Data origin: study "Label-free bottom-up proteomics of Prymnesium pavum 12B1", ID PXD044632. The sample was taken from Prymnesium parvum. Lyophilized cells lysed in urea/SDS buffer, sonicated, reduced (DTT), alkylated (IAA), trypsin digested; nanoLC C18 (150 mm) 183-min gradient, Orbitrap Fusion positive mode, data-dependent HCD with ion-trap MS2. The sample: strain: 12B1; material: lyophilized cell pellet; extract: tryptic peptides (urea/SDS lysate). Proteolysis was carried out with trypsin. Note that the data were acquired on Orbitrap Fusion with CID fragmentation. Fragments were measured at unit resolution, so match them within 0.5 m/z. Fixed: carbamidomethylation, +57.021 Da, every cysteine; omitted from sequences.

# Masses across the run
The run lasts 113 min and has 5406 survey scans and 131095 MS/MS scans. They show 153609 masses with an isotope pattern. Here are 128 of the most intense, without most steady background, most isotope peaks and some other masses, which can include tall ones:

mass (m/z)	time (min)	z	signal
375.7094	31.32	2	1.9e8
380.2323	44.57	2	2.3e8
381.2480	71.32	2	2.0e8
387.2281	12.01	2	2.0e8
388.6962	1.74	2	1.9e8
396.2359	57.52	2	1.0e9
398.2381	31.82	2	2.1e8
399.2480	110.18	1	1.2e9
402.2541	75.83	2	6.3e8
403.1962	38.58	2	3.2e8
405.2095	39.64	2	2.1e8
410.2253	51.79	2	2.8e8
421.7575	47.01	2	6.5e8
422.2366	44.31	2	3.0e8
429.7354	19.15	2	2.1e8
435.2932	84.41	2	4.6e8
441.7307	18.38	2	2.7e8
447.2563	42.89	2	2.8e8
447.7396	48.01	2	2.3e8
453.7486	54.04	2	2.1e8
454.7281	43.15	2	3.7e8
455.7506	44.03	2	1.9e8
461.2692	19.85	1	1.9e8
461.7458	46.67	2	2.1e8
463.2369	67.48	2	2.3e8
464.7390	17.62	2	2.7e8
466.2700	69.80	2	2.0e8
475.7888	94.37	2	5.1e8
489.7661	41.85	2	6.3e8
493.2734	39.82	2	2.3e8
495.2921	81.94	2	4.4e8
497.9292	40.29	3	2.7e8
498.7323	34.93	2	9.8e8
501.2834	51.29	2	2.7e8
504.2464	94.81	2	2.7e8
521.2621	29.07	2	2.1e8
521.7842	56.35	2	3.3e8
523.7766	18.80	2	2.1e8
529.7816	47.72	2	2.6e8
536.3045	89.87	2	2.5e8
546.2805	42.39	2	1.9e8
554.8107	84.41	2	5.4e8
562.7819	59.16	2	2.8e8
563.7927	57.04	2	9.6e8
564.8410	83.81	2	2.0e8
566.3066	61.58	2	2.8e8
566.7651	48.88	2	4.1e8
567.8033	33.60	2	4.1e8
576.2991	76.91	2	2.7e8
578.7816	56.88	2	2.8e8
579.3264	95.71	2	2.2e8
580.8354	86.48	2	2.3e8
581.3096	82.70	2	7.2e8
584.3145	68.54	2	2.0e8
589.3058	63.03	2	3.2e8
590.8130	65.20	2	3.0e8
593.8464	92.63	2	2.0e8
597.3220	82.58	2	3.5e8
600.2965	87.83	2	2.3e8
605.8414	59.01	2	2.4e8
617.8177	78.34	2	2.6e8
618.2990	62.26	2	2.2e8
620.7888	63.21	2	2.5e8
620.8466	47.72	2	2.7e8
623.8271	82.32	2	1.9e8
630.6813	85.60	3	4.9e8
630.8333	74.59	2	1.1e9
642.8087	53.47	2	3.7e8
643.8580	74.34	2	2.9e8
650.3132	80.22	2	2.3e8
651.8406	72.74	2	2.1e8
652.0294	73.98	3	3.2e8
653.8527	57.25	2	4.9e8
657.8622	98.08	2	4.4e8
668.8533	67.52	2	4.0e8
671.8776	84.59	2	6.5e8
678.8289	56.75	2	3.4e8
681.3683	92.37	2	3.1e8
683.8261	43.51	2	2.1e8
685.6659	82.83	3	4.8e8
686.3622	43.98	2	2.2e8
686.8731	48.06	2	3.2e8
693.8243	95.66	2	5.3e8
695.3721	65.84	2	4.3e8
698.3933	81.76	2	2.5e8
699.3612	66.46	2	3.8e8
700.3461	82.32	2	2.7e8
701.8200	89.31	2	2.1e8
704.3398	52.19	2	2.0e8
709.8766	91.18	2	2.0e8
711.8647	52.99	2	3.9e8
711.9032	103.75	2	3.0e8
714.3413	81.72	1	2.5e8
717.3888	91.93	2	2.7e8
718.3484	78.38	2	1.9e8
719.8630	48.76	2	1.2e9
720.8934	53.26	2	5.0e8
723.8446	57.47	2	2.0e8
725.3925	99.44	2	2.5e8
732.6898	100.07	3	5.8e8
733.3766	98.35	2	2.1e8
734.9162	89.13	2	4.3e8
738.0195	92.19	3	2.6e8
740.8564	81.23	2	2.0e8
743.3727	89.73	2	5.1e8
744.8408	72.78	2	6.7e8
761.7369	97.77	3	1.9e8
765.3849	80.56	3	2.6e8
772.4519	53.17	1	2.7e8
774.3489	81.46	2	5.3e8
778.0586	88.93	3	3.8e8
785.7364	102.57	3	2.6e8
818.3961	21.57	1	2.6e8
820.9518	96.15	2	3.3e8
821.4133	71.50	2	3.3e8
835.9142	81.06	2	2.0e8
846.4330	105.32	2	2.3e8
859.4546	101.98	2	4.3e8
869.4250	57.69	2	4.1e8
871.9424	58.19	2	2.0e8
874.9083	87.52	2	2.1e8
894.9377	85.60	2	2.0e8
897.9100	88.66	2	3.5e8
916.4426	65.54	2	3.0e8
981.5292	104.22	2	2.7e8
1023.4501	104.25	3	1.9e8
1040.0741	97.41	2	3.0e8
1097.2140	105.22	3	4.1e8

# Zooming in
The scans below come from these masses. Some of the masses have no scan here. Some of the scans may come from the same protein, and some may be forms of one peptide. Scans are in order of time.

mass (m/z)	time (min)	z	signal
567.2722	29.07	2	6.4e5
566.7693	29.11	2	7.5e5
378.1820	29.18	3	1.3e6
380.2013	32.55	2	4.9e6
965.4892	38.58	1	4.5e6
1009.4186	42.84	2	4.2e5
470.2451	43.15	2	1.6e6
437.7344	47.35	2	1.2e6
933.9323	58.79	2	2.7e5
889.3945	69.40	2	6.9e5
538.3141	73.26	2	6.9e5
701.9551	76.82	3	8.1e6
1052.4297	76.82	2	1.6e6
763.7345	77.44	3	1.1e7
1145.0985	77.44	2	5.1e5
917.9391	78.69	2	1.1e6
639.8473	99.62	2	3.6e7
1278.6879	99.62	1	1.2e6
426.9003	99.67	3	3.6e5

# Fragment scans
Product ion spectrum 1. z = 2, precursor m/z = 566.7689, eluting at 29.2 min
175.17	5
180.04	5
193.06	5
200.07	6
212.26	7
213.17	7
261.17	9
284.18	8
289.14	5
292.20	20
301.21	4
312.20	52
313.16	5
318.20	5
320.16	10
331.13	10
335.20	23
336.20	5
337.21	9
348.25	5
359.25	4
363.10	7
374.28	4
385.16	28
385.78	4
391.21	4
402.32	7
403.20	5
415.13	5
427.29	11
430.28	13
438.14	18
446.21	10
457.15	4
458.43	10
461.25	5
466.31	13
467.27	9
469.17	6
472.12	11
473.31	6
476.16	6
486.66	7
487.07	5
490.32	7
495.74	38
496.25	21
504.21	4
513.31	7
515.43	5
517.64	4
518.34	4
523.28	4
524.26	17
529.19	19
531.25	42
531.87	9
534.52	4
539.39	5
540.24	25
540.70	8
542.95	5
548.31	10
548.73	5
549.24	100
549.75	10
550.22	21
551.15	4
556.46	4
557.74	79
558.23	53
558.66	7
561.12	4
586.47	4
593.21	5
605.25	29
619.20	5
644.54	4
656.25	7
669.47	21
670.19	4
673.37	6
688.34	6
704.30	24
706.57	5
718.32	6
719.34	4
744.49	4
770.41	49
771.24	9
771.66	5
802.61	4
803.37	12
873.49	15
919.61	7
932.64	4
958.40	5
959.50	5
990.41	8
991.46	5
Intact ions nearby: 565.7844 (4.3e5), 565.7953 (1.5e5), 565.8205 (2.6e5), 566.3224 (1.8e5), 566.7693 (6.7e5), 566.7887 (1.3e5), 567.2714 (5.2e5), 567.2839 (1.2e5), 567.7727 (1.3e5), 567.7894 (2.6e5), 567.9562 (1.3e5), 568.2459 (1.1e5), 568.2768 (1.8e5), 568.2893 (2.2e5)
Ranking: {"AAGYTELDHR": 0.99}
From: Cilia- and flagella-associated protein 36 (AB1Y20_014720, A0AB34IDY0)
Peak identities: y1 175.17, b3 200.07, y2 312.20, a4 or y5++ 335.20, b4 363.10, y3 427.29, b5-H2O 446.21, y8++ 495.74, y9++ 531.25, y4 540.24, p-H2O++ 557.74, b6 593.21, y5 669.47, b7-H2O 688.34, y6 770.41, y6 iso1 771.24, b8-H2O 803.37, b9 958.40, y8 990.41, y8 iso1 991.46

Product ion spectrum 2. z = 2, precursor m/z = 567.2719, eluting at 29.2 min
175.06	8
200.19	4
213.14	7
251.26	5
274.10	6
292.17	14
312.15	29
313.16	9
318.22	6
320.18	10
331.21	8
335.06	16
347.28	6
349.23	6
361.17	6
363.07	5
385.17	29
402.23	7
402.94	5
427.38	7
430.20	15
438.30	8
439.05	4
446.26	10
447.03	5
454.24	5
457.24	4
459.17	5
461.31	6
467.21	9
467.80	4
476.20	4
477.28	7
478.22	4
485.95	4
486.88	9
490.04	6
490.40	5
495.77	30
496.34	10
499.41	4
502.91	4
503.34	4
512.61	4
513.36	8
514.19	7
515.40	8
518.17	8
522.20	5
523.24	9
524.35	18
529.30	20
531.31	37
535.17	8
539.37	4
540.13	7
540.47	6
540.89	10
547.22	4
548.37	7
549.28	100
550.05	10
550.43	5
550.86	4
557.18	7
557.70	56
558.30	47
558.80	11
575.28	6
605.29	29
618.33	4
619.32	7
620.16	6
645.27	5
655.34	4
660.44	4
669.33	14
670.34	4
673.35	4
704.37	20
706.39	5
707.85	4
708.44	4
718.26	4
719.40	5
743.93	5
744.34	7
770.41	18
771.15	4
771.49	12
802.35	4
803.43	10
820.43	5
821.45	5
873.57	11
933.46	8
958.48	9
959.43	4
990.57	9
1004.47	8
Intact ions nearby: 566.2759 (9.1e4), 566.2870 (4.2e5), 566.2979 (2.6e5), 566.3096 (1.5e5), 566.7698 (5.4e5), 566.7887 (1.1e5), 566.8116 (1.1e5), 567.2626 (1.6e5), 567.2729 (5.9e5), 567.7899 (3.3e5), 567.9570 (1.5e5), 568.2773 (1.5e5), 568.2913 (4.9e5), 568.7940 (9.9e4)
Ranking: {"AAGYTELDHR selected as M+1": 0.99}
From: Cilia- and flagella-associated protein 36 (AB1Y20_014720, A0AB34IDY0)
Peak identities: y1 175.06, b3 200.19, y2 312.15, a4 or y5++ 335.06, b4 363.07, b5-H2O 446.26, y7++ 467.21, y8++ 495.77, y4-NH3 523.24, y9++ 531.31, p-H2O++ 557.70, b6-H2O 575.28, y5 669.33, y5 iso1 670.34, b7 706.39, y6 770.41, b8-H2O 803.43, y7 933.46, b9 958.48, b9 iso1 959.43, y8 990.57

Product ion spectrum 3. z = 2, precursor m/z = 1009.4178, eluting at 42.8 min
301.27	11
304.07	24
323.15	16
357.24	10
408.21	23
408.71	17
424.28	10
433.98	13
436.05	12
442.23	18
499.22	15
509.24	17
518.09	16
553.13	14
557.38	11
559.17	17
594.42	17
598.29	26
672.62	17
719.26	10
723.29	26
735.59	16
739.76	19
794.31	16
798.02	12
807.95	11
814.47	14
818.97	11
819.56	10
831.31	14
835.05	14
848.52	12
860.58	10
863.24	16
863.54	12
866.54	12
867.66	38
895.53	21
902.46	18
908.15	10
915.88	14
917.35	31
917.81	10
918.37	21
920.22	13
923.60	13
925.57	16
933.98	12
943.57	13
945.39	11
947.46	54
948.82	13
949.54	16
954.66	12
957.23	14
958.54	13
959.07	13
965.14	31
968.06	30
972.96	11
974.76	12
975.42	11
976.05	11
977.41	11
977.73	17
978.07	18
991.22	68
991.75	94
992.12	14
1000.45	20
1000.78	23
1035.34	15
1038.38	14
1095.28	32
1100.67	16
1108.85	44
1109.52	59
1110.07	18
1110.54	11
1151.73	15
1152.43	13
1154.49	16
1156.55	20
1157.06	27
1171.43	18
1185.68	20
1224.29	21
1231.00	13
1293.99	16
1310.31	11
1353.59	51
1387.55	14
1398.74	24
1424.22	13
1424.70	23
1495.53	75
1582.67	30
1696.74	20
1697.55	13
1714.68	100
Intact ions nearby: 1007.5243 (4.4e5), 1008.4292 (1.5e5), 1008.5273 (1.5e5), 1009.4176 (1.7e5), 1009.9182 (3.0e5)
Ranking: {"IANHSAAEEEEEMSADER": 0.99}
From: Cilia- and flagella-associated protein 36 (AB1Y20_014720, A0AB34IDY0)
Peak identities: y2 304.07, a4 408.21, b4 436.05, y5-H2O 559.17, b6 594.42, b8 794.31, y15++ 860.58, y16++ 917.35, p-H2O++ 1000.45, b10-NH3 1035.34, y9 1095.28, y10 1224.29, y11 1353.59, y13 1495.53, y14 1582.67, b16-H2O 1696.74, b16-H2O iso1 1697.55, b16 1714.68

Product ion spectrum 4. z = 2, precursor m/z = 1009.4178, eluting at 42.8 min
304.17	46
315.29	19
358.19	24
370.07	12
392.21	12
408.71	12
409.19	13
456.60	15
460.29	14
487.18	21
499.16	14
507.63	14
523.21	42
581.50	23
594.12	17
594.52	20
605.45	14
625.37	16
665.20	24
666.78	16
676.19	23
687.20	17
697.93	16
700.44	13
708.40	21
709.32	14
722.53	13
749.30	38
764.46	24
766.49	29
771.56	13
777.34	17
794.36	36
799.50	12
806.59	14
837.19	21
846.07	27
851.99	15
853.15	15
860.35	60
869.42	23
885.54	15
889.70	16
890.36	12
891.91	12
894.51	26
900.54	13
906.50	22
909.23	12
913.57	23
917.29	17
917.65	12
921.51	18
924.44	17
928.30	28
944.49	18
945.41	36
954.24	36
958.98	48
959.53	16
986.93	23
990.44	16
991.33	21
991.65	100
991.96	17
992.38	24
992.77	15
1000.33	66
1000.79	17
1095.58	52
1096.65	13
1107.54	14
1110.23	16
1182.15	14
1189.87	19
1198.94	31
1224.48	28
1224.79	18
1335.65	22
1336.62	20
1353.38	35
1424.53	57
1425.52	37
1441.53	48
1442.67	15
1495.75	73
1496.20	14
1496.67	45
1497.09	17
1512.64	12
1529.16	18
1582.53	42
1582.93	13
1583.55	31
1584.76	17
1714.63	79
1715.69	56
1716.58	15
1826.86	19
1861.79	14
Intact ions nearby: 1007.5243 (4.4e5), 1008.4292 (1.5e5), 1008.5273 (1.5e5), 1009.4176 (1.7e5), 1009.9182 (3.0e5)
The same precursor as scan 3 and at about the same time. Recurring here: scan 3's y2, y9, y10, y11, y13, y14, y15++ and y16++.
Ranking: {"IANHSAAEEEEEMSADER": 0.99}
From: Cilia- and flagella-associated protein 36 (AB1Y20_014720, A0AB34IDY0)
Peak identities: y2 304.17, b5 523.21, b7 665.20, y6 708.40, b8-NH3 777.34, b8 794.36, y7 837.19, y15++ 860.35, y16++ 917.65, p-H2O++ 1000.33, y9 1095.58, y9 iso1 1096.65, y10 1224.48, y11 1353.38, y12 1424.53, y12 iso1 1425.52, b13 1441.53, b13 iso1 1442.67, y13 1495.75, y14 1582.53, b16 1714.63, b16 iso1 1715.69

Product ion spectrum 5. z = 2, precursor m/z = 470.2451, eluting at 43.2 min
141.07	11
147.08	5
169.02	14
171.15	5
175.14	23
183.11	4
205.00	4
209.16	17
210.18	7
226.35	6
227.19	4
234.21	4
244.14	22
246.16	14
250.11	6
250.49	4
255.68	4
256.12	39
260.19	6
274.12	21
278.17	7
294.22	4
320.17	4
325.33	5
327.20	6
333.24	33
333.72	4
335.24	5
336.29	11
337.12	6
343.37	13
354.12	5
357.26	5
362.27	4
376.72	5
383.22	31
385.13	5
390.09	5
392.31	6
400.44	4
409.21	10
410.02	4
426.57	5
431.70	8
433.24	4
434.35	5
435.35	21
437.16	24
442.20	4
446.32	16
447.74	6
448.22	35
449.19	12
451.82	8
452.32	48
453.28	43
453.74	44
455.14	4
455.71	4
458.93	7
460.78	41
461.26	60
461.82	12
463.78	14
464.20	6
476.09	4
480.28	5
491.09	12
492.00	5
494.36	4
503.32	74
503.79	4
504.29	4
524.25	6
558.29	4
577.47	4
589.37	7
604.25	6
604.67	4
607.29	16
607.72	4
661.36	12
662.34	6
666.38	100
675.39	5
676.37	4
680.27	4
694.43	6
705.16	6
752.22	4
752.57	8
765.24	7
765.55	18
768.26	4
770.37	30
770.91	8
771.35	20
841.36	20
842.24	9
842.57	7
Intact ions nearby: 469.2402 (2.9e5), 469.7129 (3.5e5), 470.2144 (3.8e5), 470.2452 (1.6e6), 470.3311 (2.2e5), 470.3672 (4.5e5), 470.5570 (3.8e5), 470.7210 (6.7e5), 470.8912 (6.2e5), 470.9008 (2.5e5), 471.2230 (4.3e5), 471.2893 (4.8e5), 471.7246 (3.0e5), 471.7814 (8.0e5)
Ranking: {"SSVYGLSAR": 0.99}
From: ATP-dependent Clp protease proteolytic subunit (AB1Y20_013127, A0AB34IKN6)
Peak identities: a2 147.08, b2 or y1 175.14, y2 or a3 246.16, b3-H2O 256.12, b3 274.12, y3 333.24, y7++ 383.22, a4 409.21, b4 437.16, y4 446.32, p-H2O++ 461.26, y5 503.32, b6-H2O 589.37, b6 607.29, y6 666.38, b7 694.43

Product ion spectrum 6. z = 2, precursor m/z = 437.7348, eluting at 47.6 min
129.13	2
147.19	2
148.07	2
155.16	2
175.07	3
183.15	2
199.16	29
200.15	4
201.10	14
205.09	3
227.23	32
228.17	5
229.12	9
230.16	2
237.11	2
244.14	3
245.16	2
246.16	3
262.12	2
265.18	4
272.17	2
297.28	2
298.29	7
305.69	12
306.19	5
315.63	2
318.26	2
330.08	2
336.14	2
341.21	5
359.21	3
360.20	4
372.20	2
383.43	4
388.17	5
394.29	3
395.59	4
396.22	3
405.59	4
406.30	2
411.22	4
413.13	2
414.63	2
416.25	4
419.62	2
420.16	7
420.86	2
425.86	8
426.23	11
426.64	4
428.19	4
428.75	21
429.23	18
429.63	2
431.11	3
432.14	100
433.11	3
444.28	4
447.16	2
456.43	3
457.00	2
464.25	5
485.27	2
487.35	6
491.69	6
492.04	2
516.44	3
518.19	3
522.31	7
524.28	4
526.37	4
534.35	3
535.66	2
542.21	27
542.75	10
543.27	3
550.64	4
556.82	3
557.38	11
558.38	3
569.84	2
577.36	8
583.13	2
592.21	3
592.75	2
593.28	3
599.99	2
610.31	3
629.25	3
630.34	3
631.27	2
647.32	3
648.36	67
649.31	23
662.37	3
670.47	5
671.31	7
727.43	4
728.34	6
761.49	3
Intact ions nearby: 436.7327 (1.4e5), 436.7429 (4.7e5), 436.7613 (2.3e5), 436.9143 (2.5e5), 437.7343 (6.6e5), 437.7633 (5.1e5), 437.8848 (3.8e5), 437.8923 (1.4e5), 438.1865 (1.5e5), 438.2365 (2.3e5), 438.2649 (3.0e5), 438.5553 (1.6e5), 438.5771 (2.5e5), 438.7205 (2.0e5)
Ranking: {"FGIESPPK": 0.90}
From: ODAD1 central coiled coil region domain-containing protein (AB1Y20_000741, A0AB34KBB1)
Peak identities: y1 147.19, b2 205.09, y2-NH3 227.23, y2 244.14, b3 318.26, y3 341.21, p-H2O++ 428.75, b5 534.35, y5 557.38, y5 iso1 558.38, y6 670.47, y7 727.43, b7 728.34

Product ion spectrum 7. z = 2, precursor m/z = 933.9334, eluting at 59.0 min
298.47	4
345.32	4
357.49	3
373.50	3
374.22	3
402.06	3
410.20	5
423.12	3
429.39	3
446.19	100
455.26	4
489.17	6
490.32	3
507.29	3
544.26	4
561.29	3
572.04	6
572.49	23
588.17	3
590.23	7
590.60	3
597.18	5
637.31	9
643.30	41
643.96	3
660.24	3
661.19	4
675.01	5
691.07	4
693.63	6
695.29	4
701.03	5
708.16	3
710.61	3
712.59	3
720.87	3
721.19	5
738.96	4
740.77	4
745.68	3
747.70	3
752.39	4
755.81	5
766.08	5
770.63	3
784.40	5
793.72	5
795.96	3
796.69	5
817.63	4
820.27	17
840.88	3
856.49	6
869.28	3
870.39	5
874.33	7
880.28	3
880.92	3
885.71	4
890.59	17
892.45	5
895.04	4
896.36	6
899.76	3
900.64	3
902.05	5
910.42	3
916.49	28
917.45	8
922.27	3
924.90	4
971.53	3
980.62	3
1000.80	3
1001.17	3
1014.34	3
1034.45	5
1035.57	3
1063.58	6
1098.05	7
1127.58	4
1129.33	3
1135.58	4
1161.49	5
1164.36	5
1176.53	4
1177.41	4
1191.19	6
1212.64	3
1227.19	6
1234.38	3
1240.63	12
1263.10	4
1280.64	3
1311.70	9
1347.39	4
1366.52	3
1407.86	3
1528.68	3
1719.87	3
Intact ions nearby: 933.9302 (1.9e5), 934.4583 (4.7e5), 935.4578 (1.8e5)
Ranking: {"EVAQQALM(ox)NQEM(ox)SISR": 0.90}
From: Cilia- and flagella-associated protein 36 (AB1Y20_014720, A0AB34IDY0)
Peak identities: b4-H2O 410.20, y14++ 820.27, b8-NH3 870.39, y9 1127.58, y10 1240.63, y11 1311.70, y15-H2O 1719.87

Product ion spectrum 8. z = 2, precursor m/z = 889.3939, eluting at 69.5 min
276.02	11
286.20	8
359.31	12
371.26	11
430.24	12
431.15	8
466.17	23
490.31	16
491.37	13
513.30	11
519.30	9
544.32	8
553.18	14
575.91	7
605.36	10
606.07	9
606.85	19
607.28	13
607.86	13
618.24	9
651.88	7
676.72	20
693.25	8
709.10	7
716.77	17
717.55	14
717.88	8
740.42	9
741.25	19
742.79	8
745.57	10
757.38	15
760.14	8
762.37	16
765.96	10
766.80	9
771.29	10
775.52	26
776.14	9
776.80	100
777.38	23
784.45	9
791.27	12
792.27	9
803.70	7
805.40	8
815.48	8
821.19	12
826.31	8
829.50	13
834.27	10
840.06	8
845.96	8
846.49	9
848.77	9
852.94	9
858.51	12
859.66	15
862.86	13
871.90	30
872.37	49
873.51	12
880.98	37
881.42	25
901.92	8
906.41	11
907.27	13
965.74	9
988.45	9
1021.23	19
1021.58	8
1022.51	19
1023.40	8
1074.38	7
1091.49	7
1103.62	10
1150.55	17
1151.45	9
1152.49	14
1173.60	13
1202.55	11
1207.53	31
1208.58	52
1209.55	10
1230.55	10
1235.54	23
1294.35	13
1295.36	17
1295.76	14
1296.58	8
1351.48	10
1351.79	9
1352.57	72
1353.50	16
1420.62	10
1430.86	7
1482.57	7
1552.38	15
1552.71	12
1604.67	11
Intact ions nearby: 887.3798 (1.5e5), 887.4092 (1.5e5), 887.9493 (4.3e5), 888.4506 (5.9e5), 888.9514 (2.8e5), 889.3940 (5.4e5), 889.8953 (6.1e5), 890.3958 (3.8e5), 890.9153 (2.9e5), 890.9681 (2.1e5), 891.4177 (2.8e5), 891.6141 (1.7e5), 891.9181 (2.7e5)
Ranking: {"LIAEGSGEDDDADMALR": 0.99}
From: AP-4 complex subunit epsilon-1 C-terminal domain-containing protein (AB1Y20_015013, A0AB34JX75)
Peak identities: y3 359.31, b5-H2O 466.17, y4 490.31, b6-H2O 553.18, y10++ 575.91, y5 605.36, b8 757.38, y15++ 776.80, y7 791.27, b9 872.37, b9 iso1 873.51, y8 906.41, y9 1021.58, a11 1074.38, y10 1150.55, y10 iso1 1151.45, b12 1173.60, y11 1207.53, y12 1294.35, y13 1351.48

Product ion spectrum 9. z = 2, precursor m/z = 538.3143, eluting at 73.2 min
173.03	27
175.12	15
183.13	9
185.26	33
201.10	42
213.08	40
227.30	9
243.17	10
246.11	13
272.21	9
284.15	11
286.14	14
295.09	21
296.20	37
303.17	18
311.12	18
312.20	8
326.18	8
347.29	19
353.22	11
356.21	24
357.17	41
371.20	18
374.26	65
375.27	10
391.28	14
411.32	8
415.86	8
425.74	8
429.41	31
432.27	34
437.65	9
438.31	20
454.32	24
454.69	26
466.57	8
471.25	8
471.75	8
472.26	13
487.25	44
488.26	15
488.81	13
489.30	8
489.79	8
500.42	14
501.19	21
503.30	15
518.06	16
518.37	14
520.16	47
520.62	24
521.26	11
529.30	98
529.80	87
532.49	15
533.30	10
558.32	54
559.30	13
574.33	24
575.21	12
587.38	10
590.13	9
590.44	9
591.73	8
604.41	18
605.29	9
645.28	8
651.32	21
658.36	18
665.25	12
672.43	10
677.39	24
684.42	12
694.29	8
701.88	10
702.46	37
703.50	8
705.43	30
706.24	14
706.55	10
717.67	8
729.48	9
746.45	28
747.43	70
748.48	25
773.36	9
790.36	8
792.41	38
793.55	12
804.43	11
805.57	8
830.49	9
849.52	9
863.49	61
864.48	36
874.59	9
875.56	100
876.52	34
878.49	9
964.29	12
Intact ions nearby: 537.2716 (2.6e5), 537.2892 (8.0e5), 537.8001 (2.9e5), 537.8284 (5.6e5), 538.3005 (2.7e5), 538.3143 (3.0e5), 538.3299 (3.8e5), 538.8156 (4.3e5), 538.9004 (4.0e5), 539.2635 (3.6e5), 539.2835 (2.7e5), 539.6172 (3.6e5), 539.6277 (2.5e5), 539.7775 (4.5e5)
Ranking: {"VLASFALAQR": 0.99}
From: Galactokinase (AB1Y20_002839, A0AB34J943)
Peak identities: y1 175.12, a2 185.26, b2 213.08, b3 284.15, y2-NH3 286.14, y2 303.17, b4-H2O or y6++ 353.22, y3-H2O 356.21, b4 371.20, y3 374.26, y3 iso1 375.27, y8++ 432.27, y4 487.25, y4 iso1 488.26, y9++ 488.81, b5 518.37, p-H2O++ 529.30, y5 558.32, y5 iso1 559.30, b7-H2O 684.42, b7 702.46, b7 iso1 703.50, y6 705.43, y6 iso1 706.24, b8 773.36, y7 792.41, y7 iso1 793.55, y8 863.49, y8 iso1 864.48

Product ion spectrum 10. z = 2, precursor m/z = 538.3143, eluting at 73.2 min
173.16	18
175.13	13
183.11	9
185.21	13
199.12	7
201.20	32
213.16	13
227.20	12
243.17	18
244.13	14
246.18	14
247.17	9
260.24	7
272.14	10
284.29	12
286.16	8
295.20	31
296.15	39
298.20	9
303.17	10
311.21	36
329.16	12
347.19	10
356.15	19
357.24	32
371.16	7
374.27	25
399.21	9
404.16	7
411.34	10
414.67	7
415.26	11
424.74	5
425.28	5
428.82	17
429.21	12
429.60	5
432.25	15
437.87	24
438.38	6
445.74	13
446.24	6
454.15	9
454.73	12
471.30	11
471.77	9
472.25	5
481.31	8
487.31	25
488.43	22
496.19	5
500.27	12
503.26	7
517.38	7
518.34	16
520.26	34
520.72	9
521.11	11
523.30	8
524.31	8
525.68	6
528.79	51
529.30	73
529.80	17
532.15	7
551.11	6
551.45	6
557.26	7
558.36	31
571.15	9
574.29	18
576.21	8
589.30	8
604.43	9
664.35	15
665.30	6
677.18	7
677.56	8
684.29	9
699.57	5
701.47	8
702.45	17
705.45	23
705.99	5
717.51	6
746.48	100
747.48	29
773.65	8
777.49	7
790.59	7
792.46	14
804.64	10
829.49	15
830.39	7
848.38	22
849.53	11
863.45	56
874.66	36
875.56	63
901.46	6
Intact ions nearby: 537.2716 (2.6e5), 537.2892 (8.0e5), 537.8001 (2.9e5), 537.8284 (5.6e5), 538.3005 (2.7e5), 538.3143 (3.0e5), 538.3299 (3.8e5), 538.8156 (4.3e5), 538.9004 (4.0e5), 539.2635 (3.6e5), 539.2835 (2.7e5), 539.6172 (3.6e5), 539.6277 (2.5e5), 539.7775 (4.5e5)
Same precursor as scan 9 and at about the same time. Recurring here: scan 9's y2, y3, y4, y5, y6, y7, y8 and y8++.
Ranking: {"VLASFALAQR": 0.99}
From: Galactokinase (AB1Y20_002839, A0AB34J943)
Peak identities: y1 175.13, a2 185.21, b2 213.16, b3 284.29, y2-NH3 286.16, y2 303.17, y3-NH3 357.24, b4 371.16, y3 374.27, y8++ 432.25, y4 487.31, b5-H2O 500.27, b5 518.34, p-H2O++ 529.30, y5 558.36, b6 589.30, b7 702.45, y6 705.45, y7 792.46, y8 863.45, b9 901.46

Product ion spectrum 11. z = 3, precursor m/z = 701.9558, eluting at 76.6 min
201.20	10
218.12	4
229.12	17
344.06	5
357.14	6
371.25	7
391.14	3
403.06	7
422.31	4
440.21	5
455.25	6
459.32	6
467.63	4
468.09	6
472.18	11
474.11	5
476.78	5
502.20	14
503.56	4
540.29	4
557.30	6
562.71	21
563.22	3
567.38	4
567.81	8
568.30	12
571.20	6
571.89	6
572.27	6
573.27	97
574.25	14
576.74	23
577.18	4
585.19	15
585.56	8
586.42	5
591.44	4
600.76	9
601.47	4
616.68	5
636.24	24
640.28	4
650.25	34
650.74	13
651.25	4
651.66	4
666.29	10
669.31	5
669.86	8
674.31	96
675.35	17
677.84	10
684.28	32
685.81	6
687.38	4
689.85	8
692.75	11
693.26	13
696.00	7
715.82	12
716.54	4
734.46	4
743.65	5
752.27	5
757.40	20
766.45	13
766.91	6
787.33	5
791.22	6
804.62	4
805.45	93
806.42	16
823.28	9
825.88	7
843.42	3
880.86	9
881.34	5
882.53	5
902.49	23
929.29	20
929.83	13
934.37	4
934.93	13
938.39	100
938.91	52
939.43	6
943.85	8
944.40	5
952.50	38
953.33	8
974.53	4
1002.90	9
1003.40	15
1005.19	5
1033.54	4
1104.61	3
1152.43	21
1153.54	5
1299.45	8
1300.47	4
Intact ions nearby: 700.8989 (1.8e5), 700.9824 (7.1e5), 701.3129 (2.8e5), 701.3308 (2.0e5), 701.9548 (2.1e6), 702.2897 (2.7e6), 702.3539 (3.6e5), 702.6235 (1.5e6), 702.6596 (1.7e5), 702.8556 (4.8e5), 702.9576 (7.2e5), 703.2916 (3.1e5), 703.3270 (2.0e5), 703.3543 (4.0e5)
Ranking: {"VEDDCDRDFFMTPEEAK": 0.99}
From: ATP-dependent Clp protease proteolytic subunit (AB1Y20_013127, A0AB34IKN6)
Peak identities: a2 or y2-NH3 201.20, y2 218.12, b2 229.12, b3 344.06, y8++ 476.78, y5 573.27, y5 iso1 574.25, b9++ 576.74, b10++ 650.25, y6 674.31, y6 iso1 675.35, y11++ 685.81, b11++ 715.82, b12-H2O++ 757.40, b12++ 766.45, y7-H2O 787.33, y7 805.45, y7 iso1 806.42, y13++ 823.28, y14++ 880.86, y15-NH3++ or y15-H2O++ 929.83, b15-H2O++ 934.93, y15++ 938.39, b15++ 943.85, y8 952.50, y8 iso1 953.33, y16++ 1003.40, b9 1152.43, b9 iso1 1153.54, b10 1299.45, b10 iso1 1300.47

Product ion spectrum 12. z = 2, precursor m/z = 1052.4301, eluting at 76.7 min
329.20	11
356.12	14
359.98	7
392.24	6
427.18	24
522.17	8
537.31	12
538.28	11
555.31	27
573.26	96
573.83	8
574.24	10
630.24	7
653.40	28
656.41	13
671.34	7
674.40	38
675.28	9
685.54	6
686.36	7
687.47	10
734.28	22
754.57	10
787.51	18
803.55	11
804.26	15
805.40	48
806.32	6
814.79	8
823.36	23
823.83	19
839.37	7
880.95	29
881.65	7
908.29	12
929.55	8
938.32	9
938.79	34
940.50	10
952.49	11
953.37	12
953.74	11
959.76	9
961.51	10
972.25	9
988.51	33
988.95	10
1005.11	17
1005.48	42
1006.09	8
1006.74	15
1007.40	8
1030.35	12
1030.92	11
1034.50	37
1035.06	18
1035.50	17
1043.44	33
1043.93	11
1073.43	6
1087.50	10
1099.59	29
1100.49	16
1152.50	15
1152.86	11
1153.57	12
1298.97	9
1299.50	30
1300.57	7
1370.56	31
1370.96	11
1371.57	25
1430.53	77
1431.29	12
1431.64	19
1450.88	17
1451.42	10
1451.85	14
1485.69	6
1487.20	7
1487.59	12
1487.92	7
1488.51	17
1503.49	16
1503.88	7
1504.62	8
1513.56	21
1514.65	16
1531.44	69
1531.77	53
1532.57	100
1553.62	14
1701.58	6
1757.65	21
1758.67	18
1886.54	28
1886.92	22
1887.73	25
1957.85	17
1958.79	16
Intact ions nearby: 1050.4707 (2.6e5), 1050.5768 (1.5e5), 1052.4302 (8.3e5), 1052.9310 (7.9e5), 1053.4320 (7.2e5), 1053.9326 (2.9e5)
Same neutral mass as scan 11, at another charge and at about the same time. The peaks in common include scan 11's b10, y5, y6, y7, y8, y13++, y14++ and y15++.
Ranking: {"VEDDCDRDFFMTPEEAK": 0.99}
From: ATP-dependent Clp protease proteolytic subunit (AB1Y20_013127, A0AB34IKN6)
Peak identities: y3-H2O 329.20, y5-H2O 555.31, y5 573.26, y6-H2O 656.41, y6 674.40, y6 iso1 675.28, b6 734.28, y7 805.40, y7 iso1 806.32, y13++ 823.36, y14++ 880.95, y15++ 938.79, y8 952.49, b8 1005.48, p-H2O++ 1043.44, y9 1099.59, y9 iso1 1100.49, b9 1152.50, b10 1299.50, b10 iso1 1300.57, y11 1370.56, b11 1430.53, y12 1485.69, b12-H2O 1513.56, b12-H2O iso1 1514.65, b12 1531.44, b14 1757.65, b14 iso1 1758.67, b15 1886.92, b15 iso1 1887.73, b16 1957.85, b16 iso1 1958.79

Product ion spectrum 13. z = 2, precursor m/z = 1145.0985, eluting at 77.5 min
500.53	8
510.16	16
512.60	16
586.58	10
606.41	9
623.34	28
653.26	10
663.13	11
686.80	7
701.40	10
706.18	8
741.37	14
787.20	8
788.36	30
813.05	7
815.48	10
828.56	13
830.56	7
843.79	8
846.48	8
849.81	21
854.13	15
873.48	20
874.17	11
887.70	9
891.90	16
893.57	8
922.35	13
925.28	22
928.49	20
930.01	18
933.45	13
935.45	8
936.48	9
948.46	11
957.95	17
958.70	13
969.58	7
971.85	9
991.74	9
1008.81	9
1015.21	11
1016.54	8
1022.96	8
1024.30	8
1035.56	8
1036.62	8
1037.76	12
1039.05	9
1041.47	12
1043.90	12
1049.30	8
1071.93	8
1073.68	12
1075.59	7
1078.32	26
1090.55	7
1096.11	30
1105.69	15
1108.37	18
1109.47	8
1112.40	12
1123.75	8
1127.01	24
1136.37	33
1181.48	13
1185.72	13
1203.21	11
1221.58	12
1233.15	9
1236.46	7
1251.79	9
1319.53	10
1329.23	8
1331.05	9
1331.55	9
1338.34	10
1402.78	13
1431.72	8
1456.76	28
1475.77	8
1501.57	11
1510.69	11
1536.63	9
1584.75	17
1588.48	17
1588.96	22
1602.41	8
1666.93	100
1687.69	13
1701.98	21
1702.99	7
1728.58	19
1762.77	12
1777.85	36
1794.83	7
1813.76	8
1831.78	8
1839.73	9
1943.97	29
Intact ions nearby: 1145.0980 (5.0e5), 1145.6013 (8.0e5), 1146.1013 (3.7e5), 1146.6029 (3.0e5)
Ranking: {"IMIHQPLGGAQGQAADIEIQAK": 0.99}
From: ATP-dependent Clp protease proteolytic subunit (AB1Y20_013127, A0AB34IKN6)
Peak identities: b5-NH3 606.41, b5 623.34, y6 701.40, b7-H2O 815.48, b8-NH3 873.48, p-H2O++ 1136.37, b12-H2O 1185.72, b14 1402.78, y15 1456.76, y17 1666.93, b17 1701.98, b17 iso1 1702.99, y18-NH3 1777.85, y18 1794.83, b18-NH3 1813.76, b19 1943.97

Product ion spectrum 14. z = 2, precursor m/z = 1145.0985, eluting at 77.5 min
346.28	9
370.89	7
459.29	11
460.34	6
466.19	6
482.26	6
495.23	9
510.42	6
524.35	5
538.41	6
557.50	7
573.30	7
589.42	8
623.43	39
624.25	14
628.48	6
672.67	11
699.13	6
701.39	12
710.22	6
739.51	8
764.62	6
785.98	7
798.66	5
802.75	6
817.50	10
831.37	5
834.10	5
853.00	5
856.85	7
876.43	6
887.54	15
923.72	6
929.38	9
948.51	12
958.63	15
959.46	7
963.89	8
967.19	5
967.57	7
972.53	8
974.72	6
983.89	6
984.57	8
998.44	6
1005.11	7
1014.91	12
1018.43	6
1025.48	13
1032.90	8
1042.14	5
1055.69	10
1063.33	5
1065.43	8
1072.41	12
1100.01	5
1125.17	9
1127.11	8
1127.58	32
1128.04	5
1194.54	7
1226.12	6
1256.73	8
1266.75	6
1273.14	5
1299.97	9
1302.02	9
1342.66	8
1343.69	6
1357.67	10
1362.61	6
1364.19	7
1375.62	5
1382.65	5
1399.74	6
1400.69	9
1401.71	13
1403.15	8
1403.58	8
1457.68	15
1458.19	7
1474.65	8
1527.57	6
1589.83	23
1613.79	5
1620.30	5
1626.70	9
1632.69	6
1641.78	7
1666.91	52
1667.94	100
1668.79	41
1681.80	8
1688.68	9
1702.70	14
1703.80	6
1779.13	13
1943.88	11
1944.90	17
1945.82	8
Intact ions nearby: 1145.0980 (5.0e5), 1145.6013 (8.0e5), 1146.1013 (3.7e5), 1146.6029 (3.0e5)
Same precursor as scan 13 and at about the same time. Shared peaks include that scan's b5, b19, y6 and y17.
Ranking: {"IMIHQPLGGAQGQAADIEIQAK": 0.99}
From: ATP-dependent Clp protease proteolytic subunit (AB1Y20_013127, A0AB34IKN6)
Peak identities: y3 346.28, y4 459.29, b4 495.23, b5 623.43, b5 iso1 624.25, y6 701.39, y17++ 834.10, y8 887.54, b9-H2O 929.38, y9 958.63, y9 iso1 959.46, b19++ 972.53, b10 1018.43, b21++ 1072.41, y13 1342.66, y13 iso1 1343.69, y14-NH3 1382.65, y14 1399.74, y17 1666.91, b19 1943.88

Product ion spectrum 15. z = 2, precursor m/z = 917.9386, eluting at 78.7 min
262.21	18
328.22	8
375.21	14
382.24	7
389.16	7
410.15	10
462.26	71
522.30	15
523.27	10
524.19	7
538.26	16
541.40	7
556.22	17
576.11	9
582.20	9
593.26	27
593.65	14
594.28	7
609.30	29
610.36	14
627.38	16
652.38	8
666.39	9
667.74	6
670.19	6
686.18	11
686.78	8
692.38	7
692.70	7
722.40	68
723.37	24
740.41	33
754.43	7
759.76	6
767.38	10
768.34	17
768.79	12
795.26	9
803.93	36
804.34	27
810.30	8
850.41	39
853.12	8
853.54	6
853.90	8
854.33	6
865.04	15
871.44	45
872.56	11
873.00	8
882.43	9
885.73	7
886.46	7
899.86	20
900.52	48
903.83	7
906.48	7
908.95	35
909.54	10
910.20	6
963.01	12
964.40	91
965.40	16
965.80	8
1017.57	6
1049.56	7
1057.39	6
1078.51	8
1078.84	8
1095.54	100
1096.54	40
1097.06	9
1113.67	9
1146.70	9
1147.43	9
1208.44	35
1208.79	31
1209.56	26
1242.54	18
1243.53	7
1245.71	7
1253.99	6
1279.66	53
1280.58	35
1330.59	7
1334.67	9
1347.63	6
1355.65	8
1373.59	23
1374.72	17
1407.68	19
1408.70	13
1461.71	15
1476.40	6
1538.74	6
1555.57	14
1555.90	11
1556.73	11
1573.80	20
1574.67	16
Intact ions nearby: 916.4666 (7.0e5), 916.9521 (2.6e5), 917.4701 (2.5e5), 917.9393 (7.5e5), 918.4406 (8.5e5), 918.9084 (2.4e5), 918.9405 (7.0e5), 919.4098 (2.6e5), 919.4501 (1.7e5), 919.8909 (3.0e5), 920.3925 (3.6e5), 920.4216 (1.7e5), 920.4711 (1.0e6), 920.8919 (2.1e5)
Compared with scan 7, the neutral mass is about 31.99 Da lighter. Shifted by that mass, divided by the ion's charge: that scan's y9 to 1095.54, y10 to 1208.44, y11 to 1279.66, y14++ to 803.93.
Ranking: {"EVAQQALMNQEMSISR": 0.99}
From: Cilia- and flagella-associated protein 36 (AB1Y20_014720, A0AB34IDY0)
Peak identities: y2 262.21, y3 375.21, b4-H2O 410.15, y4 462.26, b5-H2O 538.26, b5 556.22, y5 593.26, b6-H2O 609.30, b6 627.38, y6 722.40, b7 740.41, y13++ 768.34, y14++ 803.93, y7 850.41, b8 871.44, b8 iso1 872.56, p-H2O++ 908.95, y8 964.40, y8 iso1 965.40, y9-NH3 1078.51, y9 1095.54, y9 iso1 1096.54, b10 1113.67, y10 1208.44, b11 1242.54, b11 iso1 1243.53, y11 1279.66, y11 iso1 1280.58, b12-H2O 1355.65, b12 1373.59, b12 iso1 1374.72, y12 1407.68, y12 iso1 1408.70, b14 1573.80, b14 iso1 1574.67

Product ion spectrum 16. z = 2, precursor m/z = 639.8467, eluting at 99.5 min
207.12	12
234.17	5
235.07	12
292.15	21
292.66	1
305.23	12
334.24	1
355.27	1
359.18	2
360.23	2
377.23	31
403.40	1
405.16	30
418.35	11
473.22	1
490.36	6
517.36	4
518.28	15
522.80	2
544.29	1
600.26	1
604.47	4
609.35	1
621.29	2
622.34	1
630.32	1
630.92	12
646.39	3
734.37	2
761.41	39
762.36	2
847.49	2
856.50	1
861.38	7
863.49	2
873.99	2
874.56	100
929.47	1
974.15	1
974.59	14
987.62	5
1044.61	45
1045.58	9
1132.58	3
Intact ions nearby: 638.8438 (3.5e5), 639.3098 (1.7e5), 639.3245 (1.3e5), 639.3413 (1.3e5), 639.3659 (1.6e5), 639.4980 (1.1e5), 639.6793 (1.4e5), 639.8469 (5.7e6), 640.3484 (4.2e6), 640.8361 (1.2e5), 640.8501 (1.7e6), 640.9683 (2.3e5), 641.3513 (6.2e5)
Ranking: {"AYGIIDEVLASK": 0.99}
From: ATP-dependent Clp protease proteolytic subunit (AB1Y20_013127, A0AB34IKN6)
Peak identities: a2 207.12, y2 234.17, b2 235.07, b3 292.15, y3 305.23, a4 377.23, b4 405.16, y4 418.35, a5 490.36, y5 517.36, b5 518.28, y11++ 604.47, p-H2O++ 630.92, y6 646.39, a7 734.37, y7 761.41, b7 762.36, y8-H2O 856.50, b8 861.38, y8 874.56, b9 974.59, y9 987.62, y10 1044.61, b10 1045.58, b11 1132.58

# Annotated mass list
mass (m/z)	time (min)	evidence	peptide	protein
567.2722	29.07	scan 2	AAGYTELDHR selected as M+1	Cilia- and flagella-associated protein 36 (A0AB34IDY0)
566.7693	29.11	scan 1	AAGYTELDHR	Cilia- and flagella-associated protein 36 (A0AB34IDY0)
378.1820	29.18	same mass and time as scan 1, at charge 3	AAGYTELDHR	Cilia- and flagella-associated protein 36 (A0AB34IDY0)
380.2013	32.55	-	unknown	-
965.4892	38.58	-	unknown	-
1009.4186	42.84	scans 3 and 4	IANHSAAEEEEEMSADER	Cilia- and flagella-associated protein 36 (A0AB34IDY0)
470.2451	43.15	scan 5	SSVYGLSAR	ATP-dependent Clp protease proteolytic subunit (A0AB34IKN6)
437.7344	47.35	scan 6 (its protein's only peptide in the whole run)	FGIESPPK	ODAD1 central coiled coil region domain-containing protein (A0AB34KBB1) (rests on one peptide)
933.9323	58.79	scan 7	EVAQQALM(ox)NQEM(ox)SISR	Cilia- and flagella-associated protein 36 (A0AB34IDY0)
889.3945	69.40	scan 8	LIAEGSGEDDDADMALR	AP-4 complex subunit epsilon-1 C-terminal domain-containing protein (A0AB34JX75)
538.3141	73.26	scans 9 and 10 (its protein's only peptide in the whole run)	VLASFALAQR	Galactokinase (A0AB34J943) (rests on one peptide)
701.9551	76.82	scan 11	VEDDCDRDFFMTPEEAK	ATP-dependent Clp protease proteolytic subunit (A0AB34IKN6)
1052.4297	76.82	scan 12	VEDDCDRDFFMTPEEAK	ATP-dependent Clp protease proteolytic subunit (A0AB34IKN6)
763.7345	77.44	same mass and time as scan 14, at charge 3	IMIHQPLGGAQGQAADIEIQAK	ATP-dependent Clp protease proteolytic subunit (A0AB34IKN6)
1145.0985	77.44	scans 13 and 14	IMIHQPLGGAQGQAADIEIQAK	ATP-dependent Clp protease proteolytic subunit (A0AB34IKN6)
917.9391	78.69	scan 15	EVAQQALMNQEMSISR	Cilia- and flagella-associated protein 36 (A0AB34IDY0)
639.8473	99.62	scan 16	AYGIIDEVLASK	ATP-dependent Clp protease proteolytic subunit (A0AB34IKN6)
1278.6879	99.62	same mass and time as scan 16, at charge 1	AYGIIDEVLASK	ATP-dependent Clp protease proteolytic subunit (A0AB34IKN6)
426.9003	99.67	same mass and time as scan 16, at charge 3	AYGIIDEVLASK	ATP-dependent Clp protease proteolytic subunit (A0AB34IKN6)

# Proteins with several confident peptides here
- Scans 1, 2, 3, 4, 7 and 15: 3 peptides of Cilia- and flagella-associated protein 36 (AB1Y20_014720, A0AB34IDY0). These scans cover residues 131-148, 305-320 and 376-385 of its 441 residues.
- Scans 5, 11, 12, 13, 14 and 16: 4 peptides of ATP-dependent Clp protease proteolytic subunit (AB1Y20_013127, A0AB34IKN6). These scans cover residues 32-40, 194-215 and 239-267 of its 281 residues.